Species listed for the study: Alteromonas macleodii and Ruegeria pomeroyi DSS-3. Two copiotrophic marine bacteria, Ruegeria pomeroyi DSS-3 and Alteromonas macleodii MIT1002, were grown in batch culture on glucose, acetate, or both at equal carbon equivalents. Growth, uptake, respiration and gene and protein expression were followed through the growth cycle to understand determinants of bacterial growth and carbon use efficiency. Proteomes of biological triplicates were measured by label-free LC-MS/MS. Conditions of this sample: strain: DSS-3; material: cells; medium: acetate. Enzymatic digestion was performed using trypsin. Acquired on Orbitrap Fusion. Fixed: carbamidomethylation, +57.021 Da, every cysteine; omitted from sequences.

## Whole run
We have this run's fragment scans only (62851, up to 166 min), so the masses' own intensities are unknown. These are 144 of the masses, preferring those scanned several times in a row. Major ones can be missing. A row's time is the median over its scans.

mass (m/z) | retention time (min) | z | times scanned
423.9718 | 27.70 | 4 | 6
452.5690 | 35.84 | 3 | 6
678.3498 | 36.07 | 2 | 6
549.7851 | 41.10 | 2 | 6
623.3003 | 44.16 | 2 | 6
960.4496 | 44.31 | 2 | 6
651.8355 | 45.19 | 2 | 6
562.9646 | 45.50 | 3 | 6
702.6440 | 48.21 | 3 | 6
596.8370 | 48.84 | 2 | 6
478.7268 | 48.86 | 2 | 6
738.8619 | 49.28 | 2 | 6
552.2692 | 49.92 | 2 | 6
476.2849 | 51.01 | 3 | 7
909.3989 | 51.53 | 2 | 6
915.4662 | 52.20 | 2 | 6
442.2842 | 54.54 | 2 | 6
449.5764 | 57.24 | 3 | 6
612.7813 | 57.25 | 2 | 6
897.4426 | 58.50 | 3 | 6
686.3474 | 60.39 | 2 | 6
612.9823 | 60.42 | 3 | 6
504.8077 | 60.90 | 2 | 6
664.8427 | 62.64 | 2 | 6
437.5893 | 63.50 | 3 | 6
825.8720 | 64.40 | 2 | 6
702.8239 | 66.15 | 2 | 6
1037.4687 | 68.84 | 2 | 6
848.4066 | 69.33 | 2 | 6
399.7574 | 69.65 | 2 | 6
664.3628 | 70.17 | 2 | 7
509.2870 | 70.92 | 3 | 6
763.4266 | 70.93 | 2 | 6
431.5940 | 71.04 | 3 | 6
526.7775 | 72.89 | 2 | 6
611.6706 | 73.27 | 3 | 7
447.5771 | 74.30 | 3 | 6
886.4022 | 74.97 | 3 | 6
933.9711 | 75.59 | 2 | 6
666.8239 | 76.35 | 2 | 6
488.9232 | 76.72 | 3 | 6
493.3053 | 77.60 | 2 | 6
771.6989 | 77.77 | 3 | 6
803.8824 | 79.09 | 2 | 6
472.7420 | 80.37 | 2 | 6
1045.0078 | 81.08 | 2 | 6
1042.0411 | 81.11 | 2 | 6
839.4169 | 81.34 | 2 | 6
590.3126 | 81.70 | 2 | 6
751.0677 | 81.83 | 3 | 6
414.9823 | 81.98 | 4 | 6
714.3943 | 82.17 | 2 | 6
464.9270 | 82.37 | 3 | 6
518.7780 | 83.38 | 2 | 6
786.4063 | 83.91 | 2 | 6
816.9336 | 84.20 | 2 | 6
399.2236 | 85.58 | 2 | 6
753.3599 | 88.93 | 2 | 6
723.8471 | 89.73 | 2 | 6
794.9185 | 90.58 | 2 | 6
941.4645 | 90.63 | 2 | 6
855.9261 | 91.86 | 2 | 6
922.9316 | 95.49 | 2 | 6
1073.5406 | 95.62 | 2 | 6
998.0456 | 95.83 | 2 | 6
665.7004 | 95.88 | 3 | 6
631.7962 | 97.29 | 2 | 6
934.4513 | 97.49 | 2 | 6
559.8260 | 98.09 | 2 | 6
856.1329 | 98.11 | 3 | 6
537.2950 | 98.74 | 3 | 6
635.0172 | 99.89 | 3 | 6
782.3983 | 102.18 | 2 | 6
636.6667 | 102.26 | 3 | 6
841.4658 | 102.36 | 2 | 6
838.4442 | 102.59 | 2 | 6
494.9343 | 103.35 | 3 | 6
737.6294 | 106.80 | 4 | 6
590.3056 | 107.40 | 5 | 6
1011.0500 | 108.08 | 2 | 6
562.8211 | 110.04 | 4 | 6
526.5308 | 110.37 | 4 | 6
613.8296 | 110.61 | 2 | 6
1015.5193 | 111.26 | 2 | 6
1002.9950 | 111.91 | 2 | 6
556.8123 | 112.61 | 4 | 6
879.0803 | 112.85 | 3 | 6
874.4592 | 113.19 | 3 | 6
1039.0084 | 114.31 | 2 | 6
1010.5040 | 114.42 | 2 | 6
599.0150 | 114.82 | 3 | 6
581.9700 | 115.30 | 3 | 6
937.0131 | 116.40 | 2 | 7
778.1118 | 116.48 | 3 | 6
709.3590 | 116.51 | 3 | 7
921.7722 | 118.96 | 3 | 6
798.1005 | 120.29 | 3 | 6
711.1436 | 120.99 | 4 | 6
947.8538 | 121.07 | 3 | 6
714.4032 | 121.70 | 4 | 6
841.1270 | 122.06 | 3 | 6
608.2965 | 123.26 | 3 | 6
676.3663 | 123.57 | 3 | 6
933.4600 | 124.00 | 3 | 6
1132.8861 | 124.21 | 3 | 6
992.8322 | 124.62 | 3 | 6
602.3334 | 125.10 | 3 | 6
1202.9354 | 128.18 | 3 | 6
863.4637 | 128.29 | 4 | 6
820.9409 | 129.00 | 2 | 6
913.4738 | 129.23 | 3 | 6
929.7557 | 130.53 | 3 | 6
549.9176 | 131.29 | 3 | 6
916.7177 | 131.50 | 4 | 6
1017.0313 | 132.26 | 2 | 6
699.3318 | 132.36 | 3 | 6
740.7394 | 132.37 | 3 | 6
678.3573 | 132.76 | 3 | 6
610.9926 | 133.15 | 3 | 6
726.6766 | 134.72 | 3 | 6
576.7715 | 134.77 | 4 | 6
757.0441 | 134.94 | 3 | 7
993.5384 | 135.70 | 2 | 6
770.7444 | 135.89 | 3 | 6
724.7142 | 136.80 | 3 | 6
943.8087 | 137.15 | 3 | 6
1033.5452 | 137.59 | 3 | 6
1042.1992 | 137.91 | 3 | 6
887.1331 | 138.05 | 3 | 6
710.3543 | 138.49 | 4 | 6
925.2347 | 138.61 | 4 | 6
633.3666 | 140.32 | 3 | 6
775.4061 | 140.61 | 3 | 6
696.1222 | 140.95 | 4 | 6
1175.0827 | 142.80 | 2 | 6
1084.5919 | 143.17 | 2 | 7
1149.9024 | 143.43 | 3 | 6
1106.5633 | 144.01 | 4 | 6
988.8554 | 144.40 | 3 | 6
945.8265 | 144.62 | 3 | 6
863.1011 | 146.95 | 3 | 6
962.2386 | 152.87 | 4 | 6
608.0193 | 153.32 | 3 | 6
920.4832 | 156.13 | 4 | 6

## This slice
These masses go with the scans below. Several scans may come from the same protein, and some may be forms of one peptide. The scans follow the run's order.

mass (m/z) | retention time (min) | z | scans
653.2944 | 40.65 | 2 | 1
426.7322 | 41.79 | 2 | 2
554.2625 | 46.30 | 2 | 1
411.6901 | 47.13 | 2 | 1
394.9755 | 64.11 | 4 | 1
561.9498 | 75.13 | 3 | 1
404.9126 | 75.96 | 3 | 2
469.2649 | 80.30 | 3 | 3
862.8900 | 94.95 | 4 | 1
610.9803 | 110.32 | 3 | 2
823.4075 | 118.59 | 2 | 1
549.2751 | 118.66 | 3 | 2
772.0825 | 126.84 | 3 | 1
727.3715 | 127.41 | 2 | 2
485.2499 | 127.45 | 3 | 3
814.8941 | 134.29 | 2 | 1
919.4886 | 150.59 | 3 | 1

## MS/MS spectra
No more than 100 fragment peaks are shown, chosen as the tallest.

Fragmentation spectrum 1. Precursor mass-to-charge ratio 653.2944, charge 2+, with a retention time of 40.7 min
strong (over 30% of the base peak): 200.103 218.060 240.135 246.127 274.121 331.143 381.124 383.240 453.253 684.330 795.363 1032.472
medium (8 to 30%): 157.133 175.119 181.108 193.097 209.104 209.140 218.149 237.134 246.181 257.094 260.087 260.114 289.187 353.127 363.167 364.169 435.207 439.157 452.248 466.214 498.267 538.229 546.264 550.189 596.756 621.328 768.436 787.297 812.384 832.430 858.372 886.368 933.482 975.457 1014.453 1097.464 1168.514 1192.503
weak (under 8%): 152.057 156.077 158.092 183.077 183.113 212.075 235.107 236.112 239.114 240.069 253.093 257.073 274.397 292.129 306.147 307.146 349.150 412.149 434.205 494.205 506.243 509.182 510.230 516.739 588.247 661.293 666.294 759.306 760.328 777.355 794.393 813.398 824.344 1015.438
Assignments:
246.181 y2
383.240 y3
498.267 y4
684.330 y6
812.384 y7
975.457 y8
1032.472 y9
516.739 y9(2+)
1192.503 y10
596.756 y10(2+)
274.121 b2
331.143 b3
494.205 b4
795.363 y7-NH3
1014.453 y9-H2O
1015.438 y9-NH3
588.247 y10-NH3(2+)
246.127 a2
466.214 a4
349.150 int. GYQ
381.124 int. CGY
439.157 int. GEDH
509.182 int. CGYQ
First choice: LCGYQGEDHVK
Match confidence: 90%
Alternatives: -

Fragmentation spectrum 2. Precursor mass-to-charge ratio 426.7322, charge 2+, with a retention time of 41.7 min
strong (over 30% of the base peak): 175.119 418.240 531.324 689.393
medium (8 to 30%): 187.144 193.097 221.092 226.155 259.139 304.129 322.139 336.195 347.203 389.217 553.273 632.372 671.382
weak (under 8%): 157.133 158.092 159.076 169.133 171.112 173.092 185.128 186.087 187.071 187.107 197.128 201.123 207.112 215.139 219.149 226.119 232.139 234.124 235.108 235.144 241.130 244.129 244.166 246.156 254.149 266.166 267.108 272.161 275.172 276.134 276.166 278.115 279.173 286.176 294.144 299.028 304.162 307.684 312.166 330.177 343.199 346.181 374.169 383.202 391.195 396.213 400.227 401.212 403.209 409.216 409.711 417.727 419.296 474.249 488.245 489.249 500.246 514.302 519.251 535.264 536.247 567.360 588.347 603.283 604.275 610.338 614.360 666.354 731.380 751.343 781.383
Assignments:
175.119 y1
276.166 y2
347.203 y3
418.240 y4
531.324 y5
266.166 y5(2+)
632.372 y6
689.393 y7
221.092 b2
322.139 b3
158.092 y1-NH3
259.139 y2-NH3
330.177 y3-NH3
400.227 y4-H2O
401.212 y4-NH3
514.302 y5-NH3
614.360 y6-H2O
307.684 y6-H2O(2+)
671.382 y7-H2O
336.195 y7-H2O(2+)
304.129 b3-H2O
488.245 b5-H2O
193.097 a2
294.144 a3
417.727 p-H2O(2+)
157.133 int. LA-CO
159.076 int. GT
173.092 int. AT
185.128 int. LA
187.144 int. TL-CO
197.128 int. TL-H2O
215.139 int. TL
226.119 int. AAT-H2O
244.129 int. AAT
254.149 int. GTL-H2O
272.161 int. GTL
286.176 int. TLA
343.199 int. GTLA
First choice: YGTLAATR
Match confidence: 99%
Alternatives: -

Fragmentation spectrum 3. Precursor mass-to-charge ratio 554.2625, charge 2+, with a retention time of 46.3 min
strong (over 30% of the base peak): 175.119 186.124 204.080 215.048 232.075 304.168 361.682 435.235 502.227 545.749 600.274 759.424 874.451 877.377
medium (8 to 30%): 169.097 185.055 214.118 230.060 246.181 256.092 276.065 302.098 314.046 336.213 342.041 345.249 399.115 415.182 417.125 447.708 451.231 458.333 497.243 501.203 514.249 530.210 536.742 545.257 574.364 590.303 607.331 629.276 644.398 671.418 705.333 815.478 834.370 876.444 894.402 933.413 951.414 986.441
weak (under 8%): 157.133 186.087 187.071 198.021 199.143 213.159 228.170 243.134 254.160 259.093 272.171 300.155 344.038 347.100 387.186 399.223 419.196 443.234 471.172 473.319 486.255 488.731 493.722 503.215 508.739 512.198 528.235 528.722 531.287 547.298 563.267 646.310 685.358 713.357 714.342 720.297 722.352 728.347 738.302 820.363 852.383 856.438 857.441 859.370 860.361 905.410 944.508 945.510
Assignments:
175.119 y1
607.331 y4
304.168 y4(2+)
722.352 y5
361.682 y5(2+)
419.196 y6(2+)
894.402 y7
447.708 y7(2+)
497.243 y8(2+)
214.118 b2
933.413 b8
443.234 y3-NH3
590.303 y4-NH3
705.333 y5-NH3
820.363 y6-NH3
877.377 y7-NH3
488.731 y8-NH3(2+)
186.124 a2
905.410 a8
545.257 p-H2O(2+)
545.749 p-NH3(2+)
First choice: NVGDDFRER
Match confidence: 99%
Alternatives: -
Likely interfering peptide: DRGGDVIEGSPTAVKR, 3+, precursor 552.96. Ions: y4 473.319, b5 501.203, y5 574.364, b6 600.274, y6 671.418, b7 713.357, y8 815.478

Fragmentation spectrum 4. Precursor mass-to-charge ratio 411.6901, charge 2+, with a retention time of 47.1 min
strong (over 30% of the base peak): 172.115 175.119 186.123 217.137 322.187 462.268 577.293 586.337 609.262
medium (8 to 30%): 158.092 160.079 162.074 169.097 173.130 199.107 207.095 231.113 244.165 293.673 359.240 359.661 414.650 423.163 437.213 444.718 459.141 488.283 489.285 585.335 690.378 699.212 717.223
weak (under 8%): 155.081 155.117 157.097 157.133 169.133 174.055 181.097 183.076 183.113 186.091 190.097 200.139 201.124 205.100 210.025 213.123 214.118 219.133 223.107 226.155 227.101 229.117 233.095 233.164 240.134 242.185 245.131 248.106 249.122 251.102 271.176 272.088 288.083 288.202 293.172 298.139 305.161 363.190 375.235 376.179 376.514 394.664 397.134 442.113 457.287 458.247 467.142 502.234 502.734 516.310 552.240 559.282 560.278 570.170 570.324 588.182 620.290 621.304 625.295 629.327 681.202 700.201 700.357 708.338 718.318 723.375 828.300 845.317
Compared with scan 3, this peptide measures about 285.14 Da lighter. Recurring here: that scan's b2 and y1. Shifted by that mass: scan 3's y4 to 322.187 (y2 here), y5 to 437.213 (y3 here), y7 to 609.262 (y5 here).
Assignments:
175.119 y1
322.187 y2
437.213 y3
552.240 y4
609.262 y5
214.118 b2
158.092 y1-NH3
305.161 y2-NH3
186.123 a2
288.083 int. GDD
First choice: NVGDDFR
Match confidence: 99%
Alternatives: -
Likely interfering peptide: MIDSSIR, 2+, precursor 411.21. Ions: b2 245.131, y2 288.202, y3 375.235, y4 462.268, y5 577.293, y6 690.378

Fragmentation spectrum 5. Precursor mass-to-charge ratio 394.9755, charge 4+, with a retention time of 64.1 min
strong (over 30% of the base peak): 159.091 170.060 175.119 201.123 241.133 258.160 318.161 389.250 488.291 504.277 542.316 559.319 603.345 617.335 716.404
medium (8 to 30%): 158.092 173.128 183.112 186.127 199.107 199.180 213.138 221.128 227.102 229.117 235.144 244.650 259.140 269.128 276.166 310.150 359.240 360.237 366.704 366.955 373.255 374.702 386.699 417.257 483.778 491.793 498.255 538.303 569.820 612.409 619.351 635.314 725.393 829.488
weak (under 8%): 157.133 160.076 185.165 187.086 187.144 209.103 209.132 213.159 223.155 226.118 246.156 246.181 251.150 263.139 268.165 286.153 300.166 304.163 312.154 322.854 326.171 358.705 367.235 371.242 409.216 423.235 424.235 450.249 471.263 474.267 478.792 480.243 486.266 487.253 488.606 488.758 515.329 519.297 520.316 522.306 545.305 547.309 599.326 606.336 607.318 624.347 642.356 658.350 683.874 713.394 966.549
Assignments:
175.119 y1
360.237 y3
417.257 y4
209.132 y4(2+)
488.291 y5
244.650 y5(2+)
617.335 y6
716.404 y7
358.705 y7(2+)
829.488 y8
966.549 y9
483.778 y9(2+)
322.854 y9(3+)
519.297 y10(2+)
569.820 y11(2+)
619.351 y12(2+)
683.874 y13(2+)
488.606 y14(3+)
366.704 y14(4+)
374.702 b7(2+)
545.305 b10(2+)
158.092 y1-NH3
471.263 y5-NH3
599.326 y6-H2O
300.166 y6-H2O(2+)
310.150 int. TAH
326.171 int. PEV
409.216 int. VTAH
423.235 int. TAHL
498.255 int. PEVTA
635.314 int. PEVTAH
366.955 y14(4+) isotope
First choice: IPEVTAHLVEAGGKR
Match confidence: 99%
Alternatives: -

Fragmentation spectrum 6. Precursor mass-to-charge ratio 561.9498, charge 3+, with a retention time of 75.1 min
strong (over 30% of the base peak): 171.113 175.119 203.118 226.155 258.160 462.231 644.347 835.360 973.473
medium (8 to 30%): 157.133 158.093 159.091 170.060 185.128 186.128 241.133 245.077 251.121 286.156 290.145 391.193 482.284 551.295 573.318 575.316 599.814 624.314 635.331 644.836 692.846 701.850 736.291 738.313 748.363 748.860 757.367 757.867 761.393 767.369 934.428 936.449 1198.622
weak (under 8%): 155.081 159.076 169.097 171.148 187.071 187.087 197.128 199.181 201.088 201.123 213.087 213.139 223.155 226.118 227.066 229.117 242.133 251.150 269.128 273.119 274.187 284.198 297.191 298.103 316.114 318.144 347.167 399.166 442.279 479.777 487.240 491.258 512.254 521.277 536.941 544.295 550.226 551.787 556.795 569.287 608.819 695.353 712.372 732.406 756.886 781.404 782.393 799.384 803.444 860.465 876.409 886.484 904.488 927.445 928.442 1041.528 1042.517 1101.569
Assignments:
175.119 y1
290.145 y2
391.193 y3
462.231 y4
575.316 y5
761.393 y6
973.473 y8
487.240 y8(2+)
1101.569 y9
1198.622 y10
599.814 y10(2+)
635.331 y11(2+)
692.846 y12(2+)
757.367 y13(2+)
171.113 b2
158.093 y1-NH3
273.119 y2-NH3
748.363 y13-H2O(2+)
748.860 y13-NH3(2+)
297.191 int. APK
298.103 int. EDA-H2O
316.114 int. EDA
399.166 int. PDW
512.254 int. PDWL
624.314 int. PKPDW
159.091 immonium W
757.867 y13(2+) isotope
First choice: AVEDAPKPDWLATDR
Match confidence: 99%
Alternatives: -

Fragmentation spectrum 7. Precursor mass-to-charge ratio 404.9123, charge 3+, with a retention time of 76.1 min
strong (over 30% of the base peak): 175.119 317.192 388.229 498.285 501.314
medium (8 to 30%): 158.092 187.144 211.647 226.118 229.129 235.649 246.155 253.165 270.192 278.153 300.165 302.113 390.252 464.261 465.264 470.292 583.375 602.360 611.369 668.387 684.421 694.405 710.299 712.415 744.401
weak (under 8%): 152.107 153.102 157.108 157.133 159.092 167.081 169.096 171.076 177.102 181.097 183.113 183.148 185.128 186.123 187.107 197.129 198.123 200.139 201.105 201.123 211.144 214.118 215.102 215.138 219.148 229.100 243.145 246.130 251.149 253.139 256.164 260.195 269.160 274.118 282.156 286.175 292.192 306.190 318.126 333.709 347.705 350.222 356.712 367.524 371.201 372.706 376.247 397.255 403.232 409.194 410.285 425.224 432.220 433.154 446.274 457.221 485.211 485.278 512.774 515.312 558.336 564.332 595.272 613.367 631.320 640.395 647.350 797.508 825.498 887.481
Assignments:
175.119 y1
246.155 y2
317.192 y3
388.229 y4
501.314 y5
602.360 y6
270.192 b2
498.285 b4
611.369 b5
306.190 b5(2+)
712.415 b6
356.712 b6(2+)
825.498 b7
157.108 y1-H2O
158.092 y1-NH3
229.129 y2-NH3
300.165 y3-NH3
371.201 y4-NH3
253.165 b2-NH3
350.222 b3-NH3
694.405 b6-H2O
347.705 b6-H2O(2+)
470.292 a4
583.375 a5
684.421 a6
797.508 a7
157.133 int. LA-CO
185.128 int. LA
187.144 int. LT-CO
197.129 int. LT-H2O
201.105 int. PM-CO
214.118 int. AAA
215.138 int. LT
229.100 int. PM
256.164 int. LAA
286.175 int. TLA
First choice: LRPMLTLAAAR
Match confidence: 99%
Alternatives: -

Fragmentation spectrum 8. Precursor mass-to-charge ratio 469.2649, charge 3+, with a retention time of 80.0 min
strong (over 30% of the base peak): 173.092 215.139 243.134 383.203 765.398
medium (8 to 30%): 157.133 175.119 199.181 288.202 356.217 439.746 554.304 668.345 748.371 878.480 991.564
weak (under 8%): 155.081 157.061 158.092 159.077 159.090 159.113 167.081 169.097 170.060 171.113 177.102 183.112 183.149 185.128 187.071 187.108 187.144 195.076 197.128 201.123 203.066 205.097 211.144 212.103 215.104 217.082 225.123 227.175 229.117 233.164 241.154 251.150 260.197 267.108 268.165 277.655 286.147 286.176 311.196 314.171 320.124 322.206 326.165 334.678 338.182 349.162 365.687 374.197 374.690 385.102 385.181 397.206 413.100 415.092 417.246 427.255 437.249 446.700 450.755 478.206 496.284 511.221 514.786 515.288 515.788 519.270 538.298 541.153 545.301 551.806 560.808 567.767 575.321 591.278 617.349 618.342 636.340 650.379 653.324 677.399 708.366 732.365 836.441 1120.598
Assignments:
175.119 y1
288.202 y2
417.246 y3
554.304 y4
277.655 y4(2+)
668.345 y5
334.678 y5(2+)
765.398 y6
383.203 y6(2+)
878.480 y7
439.746 y7(2+)
991.564 y8
496.284 y8(2+)
1120.598 y9
560.808 y9(2+)
617.349 y10(2+)
173.092 b2
286.176 b3
158.092 y1-NH3
326.165 y5-NH3(2+)
748.371 y6-NH3
374.197 y6-H2O(2+)
374.690 y6-NH3(2+)
551.806 y9-H2O(2+)
155.081 b2-H2O
268.165 b3-H2O
397.206 b4-H2O
157.133 int. AL-CO
183.149 int. LP-CO
185.128 int. AL
199.181 int. LL-CO
211.144 int. LP
212.103 int. PN
215.139 int. LE-CO
225.123 int. LE-H2O
227.175 int. LL
243.134 int. LE
267.108 int. HE
314.171 int. ALE
349.162 int. PNH
356.217 int. LEL
427.255 int. ALEL
478.206 int. PNHE
First choice: TALELLPNHEIR
Match confidence: 99%
Alternatives: -

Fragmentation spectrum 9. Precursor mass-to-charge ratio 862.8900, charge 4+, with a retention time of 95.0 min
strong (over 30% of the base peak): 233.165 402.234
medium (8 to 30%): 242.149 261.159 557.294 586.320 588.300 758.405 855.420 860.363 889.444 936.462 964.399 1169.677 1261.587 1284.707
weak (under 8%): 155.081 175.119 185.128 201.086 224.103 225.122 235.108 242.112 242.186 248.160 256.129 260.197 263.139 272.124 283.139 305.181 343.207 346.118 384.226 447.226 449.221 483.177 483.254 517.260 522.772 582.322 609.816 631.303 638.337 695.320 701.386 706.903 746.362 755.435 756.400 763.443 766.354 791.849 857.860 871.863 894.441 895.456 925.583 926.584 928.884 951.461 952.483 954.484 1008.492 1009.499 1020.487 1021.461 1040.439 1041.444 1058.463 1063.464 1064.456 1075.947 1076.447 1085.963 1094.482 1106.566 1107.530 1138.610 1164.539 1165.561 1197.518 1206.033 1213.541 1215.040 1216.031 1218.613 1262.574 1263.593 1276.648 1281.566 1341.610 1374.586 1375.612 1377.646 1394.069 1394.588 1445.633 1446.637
Assignments:
248.160 y2
305.181 y3
402.234 y4
517.260 y5
588.300 y6
701.386 y7
758.405 y8
889.444 y9
1020.487 y10
1107.530 y11
1164.539 y12
1261.587 y13
631.303 y13(2+)
1063.464 y30(3+)
261.159 b2
447.226 b4
1094.482 b19(2+)
1215.040 b22(2+)
1374.586 b25(2+)
384.226 y4-H2O
1085.963 b19-NH3(2+)
1206.033 b22-H2O(2+)
233.165 a2
155.081 int. PG
185.128 int. LA
224.103 int. PGS-H2O
242.112 int. PGS
242.149 int. QL
256.129 int. PGT
283.139 int. ANP
346.118 int. CAN
483.177 int. HCAN
First choice: FLADCQLEDGREVTAHCANPGSMMGLADPGTK
Match confidence: 90%
Alternatives: -
Likely interfering peptide: AAELTVAIVPGDPDNLK, 2+, precursor 861.96. Ions: y2 260.197, b3 272.124, y5 586.320, y8 855.420, y9 954.484, y11 1138.610

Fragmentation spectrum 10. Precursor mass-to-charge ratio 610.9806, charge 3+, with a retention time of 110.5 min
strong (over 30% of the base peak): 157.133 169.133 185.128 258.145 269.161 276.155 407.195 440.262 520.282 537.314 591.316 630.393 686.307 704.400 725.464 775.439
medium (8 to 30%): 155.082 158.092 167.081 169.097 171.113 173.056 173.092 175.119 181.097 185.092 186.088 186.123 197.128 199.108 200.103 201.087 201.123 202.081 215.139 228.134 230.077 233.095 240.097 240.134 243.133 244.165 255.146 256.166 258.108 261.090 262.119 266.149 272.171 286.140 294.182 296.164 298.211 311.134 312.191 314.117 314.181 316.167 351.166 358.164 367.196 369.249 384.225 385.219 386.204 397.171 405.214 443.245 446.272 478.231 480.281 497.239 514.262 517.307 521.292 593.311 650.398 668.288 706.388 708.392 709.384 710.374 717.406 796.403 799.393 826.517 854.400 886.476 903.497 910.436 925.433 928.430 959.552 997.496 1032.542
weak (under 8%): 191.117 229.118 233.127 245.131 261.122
Assignments:
276.155 y2
407.195 y3
520.282 y4
591.316 y5
296.164 y5(2+)
704.400 y6
775.439 y7
903.497 y8
1032.542 y9
186.123 b2
314.181 b3
385.219 b4
514.262 b5
686.307 b7
799.393 b8
928.430 b9
258.145 y2-H2O
886.476 y8-NH3
443.245 y8-H2O(2+)
169.097 b2-NH3
497.239 b5-NH3
668.288 b7-H2O
910.436 b9-H2O
240.097 int. AEG-H2O
256.166 int. ALA
258.108 int. AEG
286.140 int. GDL
298.211 int. LAL
316.167 int. ALM
369.249 int. ALAL
384.225 int. QALA
First choice: GKQAEGDLEQALALMEK
Match confidence: 99%
Alternatives: -

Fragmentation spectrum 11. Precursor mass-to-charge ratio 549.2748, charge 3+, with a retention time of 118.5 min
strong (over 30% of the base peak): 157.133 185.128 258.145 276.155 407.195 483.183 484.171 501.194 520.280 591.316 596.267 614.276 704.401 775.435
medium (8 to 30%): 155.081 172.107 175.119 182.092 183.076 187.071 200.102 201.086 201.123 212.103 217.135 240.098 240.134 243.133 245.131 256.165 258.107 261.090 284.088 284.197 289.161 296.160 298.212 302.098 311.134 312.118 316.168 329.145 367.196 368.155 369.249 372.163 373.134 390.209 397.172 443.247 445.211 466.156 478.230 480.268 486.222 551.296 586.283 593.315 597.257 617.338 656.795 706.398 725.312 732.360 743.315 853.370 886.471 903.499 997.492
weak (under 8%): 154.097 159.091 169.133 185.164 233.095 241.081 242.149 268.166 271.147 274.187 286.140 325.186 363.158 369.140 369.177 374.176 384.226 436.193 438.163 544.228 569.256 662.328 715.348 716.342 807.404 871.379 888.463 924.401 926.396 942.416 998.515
Compared with scan 10, the neutral mass is about 185.12 Da lighter. The peaks in common include scan 10's y2, y3, y4, y5, y5(2+), y6, y7 and y8. Shifted by that mass: that scan's b4 to 200.102 (b2 here), b5 to 329.145 (b3 here), b7 to 501.194 (b5 here), b8 to 614.276 (b6 here), b9 to 743.315 (b7 here).
Assignments:
276.155 y2
407.195 y3
520.280 y4
591.316 y5
296.160 y5(2+)
704.401 y6
775.435 y7
903.499 y8
200.102 b2
329.145 b3
501.194 b5
614.276 b6
743.315 b7
871.379 b8
942.416 b9
258.145 y2-H2O
886.471 y8-NH3
443.247 y8-H2O(2+)
715.348 y13-NH3(2+)
182.092 b2-H2O
183.076 b2-NH3
311.134 b3-H2O
312.118 b3-NH3
368.155 b4-H2O
369.140 b4-NH3
483.183 b5-H2O
484.171 b5-NH3
596.267 b6-H2O
725.312 b7-H2O
853.370 b8-H2O
924.401 b9-H2O
172.107 a2
586.283 a6
157.133 int. AL-CO
185.128 int. AL
187.071 int. EG
201.086 int. AE
217.135 int. LM-CO
233.095 int. ME-CO
240.098 int. EQ-H2O
243.133 int. LE
245.131 int. LM
256.165 int. ALA
258.107 int. EQ
261.090 int. ME
284.088 int. EGD-H2O
286.140 int. GDL
298.212 int. LAL
302.098 int. EGD
316.168 int. ALM
369.249 int. ALAL
373.134 int. AEGD
374.176 int. LME
384.226 int. QALA
445.211 int. ALME
486.222 int. DLEQ
First choice: QAEGDLEQALALMEK
Match confidence: 99%
Alternatives: -

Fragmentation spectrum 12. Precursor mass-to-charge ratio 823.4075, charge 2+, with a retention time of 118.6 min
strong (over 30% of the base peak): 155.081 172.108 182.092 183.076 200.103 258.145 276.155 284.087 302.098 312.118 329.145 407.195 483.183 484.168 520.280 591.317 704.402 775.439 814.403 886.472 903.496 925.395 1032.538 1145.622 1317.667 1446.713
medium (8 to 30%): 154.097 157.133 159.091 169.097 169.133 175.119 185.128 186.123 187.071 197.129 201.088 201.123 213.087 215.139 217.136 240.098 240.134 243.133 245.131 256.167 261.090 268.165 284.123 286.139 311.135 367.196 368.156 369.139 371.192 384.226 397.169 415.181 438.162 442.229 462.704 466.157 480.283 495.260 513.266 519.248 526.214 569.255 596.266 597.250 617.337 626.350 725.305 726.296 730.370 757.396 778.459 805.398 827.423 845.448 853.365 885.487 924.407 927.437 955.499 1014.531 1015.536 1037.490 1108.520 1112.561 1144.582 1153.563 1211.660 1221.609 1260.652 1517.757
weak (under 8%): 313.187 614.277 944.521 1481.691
Same neutral mass as scan 11, at another charge and at about the same time. Recurring here: that scan's b6, y2, y3, y4, y5, y6, y7 and y8.
Assignments:
276.155 y2
407.195 y3
520.280 y4
591.317 y5
704.402 y6
775.439 y7
903.496 y8
1032.538 y9
1145.622 y10
1260.652 y11
1317.667 y12
1446.713 y13
1517.757 y14
200.103 b2
329.145 b3
614.277 b6
258.145 y2-H2O
885.487 y8-H2O
886.472 y8-NH3
1014.531 y9-H2O
182.092 b2-H2O
183.076 b2-NH3
311.135 b3-H2O
312.118 b3-NH3
368.156 b4-H2O
369.139 b4-NH3
483.183 b5-H2O
484.168 b5-NH3
596.266 b6-H2O
597.250 b6-NH3
725.305 b7-H2O
726.296 b7-NH3
853.365 b8-H2O
924.407 b9-H2O
925.395 b9-NH3
1037.490 b10-H2O
1108.520 b11-H2O
1221.609 b12-H2O
1481.691 b14-H2O
172.108 a2
814.403 p-H2O(2+)
157.133 int. AL-CO
185.128 int. AL
187.071 int. EG
201.088 int. AE
215.139 int. LE-CO
217.136 int. LM-CO
243.133 int. LE
245.131 int. LM
256.167 int. ALA
261.090 int. ME
284.087 int. EGD-H2O
286.139 int. GDL
302.098 int. EGD
313.187 int. QAL
371.192 int. LEQ
384.226 int. QALA
415.181 int. EGDL
442.229 int. LEQA
1015.536 y9-H2O isotope
First choice: QAEGDLEQALALMEK
Match confidence: 99%
Alternatives: -

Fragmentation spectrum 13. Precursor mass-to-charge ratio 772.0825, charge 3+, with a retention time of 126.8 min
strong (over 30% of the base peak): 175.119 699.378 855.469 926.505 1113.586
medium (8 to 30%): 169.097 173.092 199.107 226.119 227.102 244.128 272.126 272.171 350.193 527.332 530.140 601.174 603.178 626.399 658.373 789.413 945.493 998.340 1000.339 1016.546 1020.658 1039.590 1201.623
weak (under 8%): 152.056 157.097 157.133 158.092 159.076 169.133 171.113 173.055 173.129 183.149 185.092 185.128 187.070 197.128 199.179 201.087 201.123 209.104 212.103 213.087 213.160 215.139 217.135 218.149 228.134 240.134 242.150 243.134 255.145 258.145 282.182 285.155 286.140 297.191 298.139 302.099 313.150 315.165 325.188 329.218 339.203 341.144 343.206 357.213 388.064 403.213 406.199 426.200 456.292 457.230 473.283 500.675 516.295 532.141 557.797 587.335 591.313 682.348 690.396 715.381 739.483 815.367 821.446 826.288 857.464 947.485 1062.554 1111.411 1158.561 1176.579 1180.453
Assignments:
175.119 y1
473.283 y4
699.378 y6
350.193 y6(2+)
855.469 y8
926.505 y9
1039.590 y10
173.092 b2
244.128 b3
357.213 b4
591.313 b6
1062.554 b11
1176.579 b13
158.092 y1-NH3
682.348 y6-NH3
226.119 b3-H2O
339.203 b4-H2O
715.381 b8-H2O
329.218 a4
228.134 int. AGV
242.150 int. IAG
286.140 int. EVG
298.139 int. PEA
325.188 int. AGVP
426.200 int. PEAQ
First choice: TAALFSAATEVGGVIAGVPEAQVR
Match confidence: 99%
Alternatives: -
Likely interfering peptide: AAELEYLIGHAQPALIVALPAR, 3+, precursor 772.77. Ions: b3 272.126, y3 343.206, y4 456.292, y5 527.332, y6 626.399, y7 739.483, y10 1020.658

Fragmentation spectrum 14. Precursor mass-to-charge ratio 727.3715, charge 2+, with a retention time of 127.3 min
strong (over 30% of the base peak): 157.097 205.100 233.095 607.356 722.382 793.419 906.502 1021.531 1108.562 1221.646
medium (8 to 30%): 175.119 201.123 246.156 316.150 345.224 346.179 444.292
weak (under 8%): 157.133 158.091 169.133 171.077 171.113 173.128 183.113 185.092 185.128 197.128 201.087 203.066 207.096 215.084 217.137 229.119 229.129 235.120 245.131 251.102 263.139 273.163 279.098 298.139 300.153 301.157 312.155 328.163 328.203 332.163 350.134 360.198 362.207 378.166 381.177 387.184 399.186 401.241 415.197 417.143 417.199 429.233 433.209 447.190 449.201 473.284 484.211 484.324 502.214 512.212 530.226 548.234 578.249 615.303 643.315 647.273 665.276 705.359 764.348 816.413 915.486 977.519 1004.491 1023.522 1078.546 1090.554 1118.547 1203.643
Assignments:
175.119 y1
246.156 y2
345.224 y3
444.292 y4
607.356 y5
722.382 y6
793.419 y7
906.502 y8
1021.531 y9
1108.562 y10
1221.646 y11
233.095 b2
346.179 b3
433.209 b4
548.234 b5
158.091 y1-NH3
229.129 y2-NH3
705.359 y6-NH3
1090.554 y10-H2O
1203.643 y11-H2O
215.084 b2-H2O
415.197 b4-H2O
530.226 b5-H2O
643.315 b6-H2O
205.100 a2
157.133 int. LA-CO
171.113 int. VA
173.128 int. LS-CO
183.113 int. LS-H2O
185.128 int. LA
201.123 int. LS
203.066 int. SD
217.137 int. ML-CO
229.119 int. DL
245.131 int. ML
251.102 int. DY-CO
263.139 int. YV
279.098 int. DY
298.139 int. LSD-H2O
300.153 int. DLA
316.150 int. LSD
332.163 int. MLS
350.134 int. ADY
362.207 int. YVV
378.166 int. DYV
387.184 int. SDLA
429.233 int. LSDL
447.190 int. MLSD
449.201 int. ADYV
First choice: TMLSDLADYVVAR
Match confidence: 99%
Alternatives: -

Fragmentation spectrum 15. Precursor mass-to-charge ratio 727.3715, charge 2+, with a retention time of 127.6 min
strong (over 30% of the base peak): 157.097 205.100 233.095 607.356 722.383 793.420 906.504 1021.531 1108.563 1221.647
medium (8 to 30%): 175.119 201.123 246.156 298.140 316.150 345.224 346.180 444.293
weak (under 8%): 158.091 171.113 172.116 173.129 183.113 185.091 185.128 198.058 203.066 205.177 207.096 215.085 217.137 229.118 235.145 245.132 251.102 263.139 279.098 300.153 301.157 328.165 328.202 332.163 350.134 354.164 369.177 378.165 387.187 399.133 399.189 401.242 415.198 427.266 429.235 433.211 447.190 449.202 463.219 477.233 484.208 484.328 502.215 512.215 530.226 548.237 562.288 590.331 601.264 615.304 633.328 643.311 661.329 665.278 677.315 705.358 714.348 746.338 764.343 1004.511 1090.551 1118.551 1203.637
The same precursor as scan 14 and at about the same time. The peaks in common include scan 14's y4, y5, y6, y7, y8, y9, y10 and y11.
Assignments:
175.119 y1
246.156 y2
345.224 y3
444.293 y4
607.356 y5
722.383 y6
793.420 y7
906.504 y8
1021.531 y9
1108.563 y10
1221.647 y11
233.095 b2
346.180 b3
433.211 b4
548.237 b5
158.091 y1-NH3
427.266 y4-NH3
590.331 y5-NH3
705.358 y6-NH3
1004.511 y9-NH3
1090.551 y10-H2O
1203.637 y11-H2O
215.085 b2-H2O
328.165 b3-H2O
415.198 b4-H2O
530.226 b5-H2O
643.311 b6-H2O
714.348 b7-H2O
205.100 a2
171.113 int. VA
173.129 int. LS-CO
183.113 int. LS-H2O
185.128 int. LA
201.123 int. LS
203.066 int. SD
217.137 int. ML-CO
229.118 int. DL
235.145 int. YV-CO
245.132 int. ML
251.102 int. DY-CO
263.139 int. YV
279.098 int. DY
298.140 int. LSD-H2O
300.153 int. DLA
316.150 int. LSD
332.163 int. MLS
350.134 int. ADY
378.165 int. DYV
387.187 int. SDLA
429.235 int. LSDL
447.190 int. MLSD
449.202 int. ADYV
463.219 int. LADY
477.233 int. DYVV
First choice: TMLSDLADYVVAR
Match confidence: 99%
Alternatives: -

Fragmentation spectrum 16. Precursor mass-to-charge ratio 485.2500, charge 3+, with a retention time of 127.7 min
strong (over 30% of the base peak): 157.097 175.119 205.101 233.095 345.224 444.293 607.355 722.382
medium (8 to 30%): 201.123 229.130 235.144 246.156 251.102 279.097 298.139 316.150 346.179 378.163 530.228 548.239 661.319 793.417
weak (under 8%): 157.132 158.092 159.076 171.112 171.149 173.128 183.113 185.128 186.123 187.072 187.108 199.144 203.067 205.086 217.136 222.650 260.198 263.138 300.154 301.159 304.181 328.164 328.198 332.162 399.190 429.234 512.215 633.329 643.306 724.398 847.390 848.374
The same neutral mass as scan 14, in a different charge state and at about the same time. Recurring here: scan 14's b5, y1, y2, y3, y4, y5, y6 and y7.
Assignments:
175.119 y1
246.156 y2
345.224 y3
444.293 y4
222.650 y4(2+)
607.355 y5
304.181 y5(2+)
722.382 y6
793.417 y7
233.095 b2
346.179 b3
548.239 b5
661.319 b6
847.390 b8
158.092 y1-NH3
229.130 y2-NH3
328.198 y3-NH3
530.228 b5-H2O
643.306 b6-H2O
205.101 a2
633.329 a6
157.132 int. LA-CO
159.076 int. AD-CO
171.112 int. VA
171.149 int. VV-CO
173.128 int. LS-CO
183.113 int. LS-H2O
185.128 int. LA
187.072 int. AD
199.144 int. VV
201.123 int. LS
203.067 int. SD
235.144 int. YV-CO
251.102 int. DY-CO
263.138 int. YV
279.097 int. DY
298.139 int. LSD-H2O
300.154 int. DLA
316.150 int. LSD
332.162 int. MLS
378.163 int. DYV
429.234 int. LSDL
First choice: TMLSDLADYVVAR
Match confidence: 99%
Alternatives: -

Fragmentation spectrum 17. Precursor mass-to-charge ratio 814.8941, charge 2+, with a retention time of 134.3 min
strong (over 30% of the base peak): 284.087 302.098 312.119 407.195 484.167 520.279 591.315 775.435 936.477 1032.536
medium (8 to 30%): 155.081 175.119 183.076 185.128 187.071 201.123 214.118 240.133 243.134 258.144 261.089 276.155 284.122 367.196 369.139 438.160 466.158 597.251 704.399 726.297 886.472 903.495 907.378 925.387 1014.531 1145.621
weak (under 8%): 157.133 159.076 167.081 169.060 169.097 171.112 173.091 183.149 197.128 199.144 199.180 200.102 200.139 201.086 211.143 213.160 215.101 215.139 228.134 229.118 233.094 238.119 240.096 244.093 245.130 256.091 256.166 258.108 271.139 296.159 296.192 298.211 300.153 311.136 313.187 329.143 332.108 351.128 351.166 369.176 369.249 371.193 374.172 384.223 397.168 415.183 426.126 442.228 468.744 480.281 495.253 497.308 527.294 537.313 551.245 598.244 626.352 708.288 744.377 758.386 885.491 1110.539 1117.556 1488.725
Relative to scan 12, the neutral mass is about 17.03 Da lighter. Recurring here: that scan's y3, y4, y5, y6, y7, y8, y9 and y10. Moved by the same mass: scan 12's b2 to 183.076, b3 to 312.119, b6 to 597.251.
Assignments:
276.155 y2
407.195 y3
520.279 y4
591.315 y5
704.399 y6
775.435 y7
903.495 y8
1032.536 y9
1145.621 y10
183.076 b2
312.119 b3
369.139 b4
484.167 b5
597.251 b6
726.297 b7
925.387 b9
258.144 y2-H2O
885.491 y8-H2O
886.472 y8-NH3
1014.531 y9-H2O
351.128 b4-H2O
466.158 b5-H2O
708.288 b7-H2O
907.378 b9-H2O
155.081 a2
284.122 a3
157.133 int. AL-CO
159.076 int. EG-CO
169.060 int. EG-H2O
173.091 int. AE-CO
185.128 int. AL
187.071 int. EG
200.102 int. QA
201.086 int. AE
201.123 int. DL-CO
215.139 int. LE-CO
229.118 int. DL
233.094 int. ME-CO
240.096 int. EQ-H2O
243.134 int. LE
245.130 int. LM
256.166 int. ALA
258.108 int. EQ
261.089 int. ME
284.087 int. EGD-H2O
298.211 int. LAL
302.098 int. EGD
311.136 int. EQA-H2O
313.187 int. QAL
329.143 int. EQA
369.249 int. ALAL
371.193 int. LEQ
374.172 int. LME
384.223 int. QALA
415.183 int. EGDL
442.228 int. LEQA
First choice: (-17.03)-QAEGDLEQALALMEK
Match confidence: 99%
Alternatives: -

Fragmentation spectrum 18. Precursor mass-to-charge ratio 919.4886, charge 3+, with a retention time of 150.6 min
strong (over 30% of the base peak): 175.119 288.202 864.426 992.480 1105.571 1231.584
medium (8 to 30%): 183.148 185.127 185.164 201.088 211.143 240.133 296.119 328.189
Assignments:
175.119 y1
288.202 y2
864.426 y8
992.480 y9
1105.571 y10
328.189 b3
185.164 a2
185.127 int. LA
201.088 int. AE
First choice: VLDILANAAATIAEGEVLQMTAASDLR
Match confidence: 60%
Alternatives: -

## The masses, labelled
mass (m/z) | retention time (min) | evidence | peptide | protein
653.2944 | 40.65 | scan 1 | LCGYQGEDHVK | ddsA
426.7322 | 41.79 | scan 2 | YGTLAATR | ddsA
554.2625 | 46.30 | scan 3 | NVGDDFRER | ddsA
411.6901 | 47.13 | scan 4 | NVGDDFR | ddsA
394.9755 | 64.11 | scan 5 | IPEVTAHLVEAGGKR | ddsA
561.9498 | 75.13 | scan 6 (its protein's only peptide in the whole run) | AVEDAPKPDWLATDR | xdhA (rests on one peptide)
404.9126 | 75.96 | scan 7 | LRPMLTLAAAR | ddsA
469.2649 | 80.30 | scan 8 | TALELLPNHEIR | ddsA
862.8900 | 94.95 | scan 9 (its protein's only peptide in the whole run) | FLADCQLEDGREVTAHCANPGSMMGLADPGTK | sfsA (rests on one peptide)
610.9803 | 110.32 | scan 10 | GKQAEGDLEQALALMEK | ddsA
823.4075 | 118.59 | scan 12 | QAEGDLEQALALMEK | ddsA
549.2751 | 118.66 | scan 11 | QAEGDLEQALALMEK | ddsA
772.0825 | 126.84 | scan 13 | TAALFSAATEVGGVIAGVPEAQVR | ddsA
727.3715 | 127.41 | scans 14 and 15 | TMLSDLADYVVAR | ddsA
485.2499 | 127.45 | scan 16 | TMLSDLADYVVAR | ddsA
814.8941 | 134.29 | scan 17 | (-17.03)-QAEGDLEQALALMEK | ddsA
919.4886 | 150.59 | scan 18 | VLDILANAAATIAEGEVLQMTAASDLR (uncertain) | ddsA, if the peptide is right

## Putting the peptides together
- Scans 1, 2, 3, 4, 5, 7, 8, 10, 11, 12, 13, 14, 15, 16 and 17: 11 peptides of Octaprenyl diphosphate synthase (ddsA, Q5LX97). These scans cover residues 40-76, 179-202, 234-242, 270-294 and 306-330 of its 332 residues. Scan 18 may belong here too.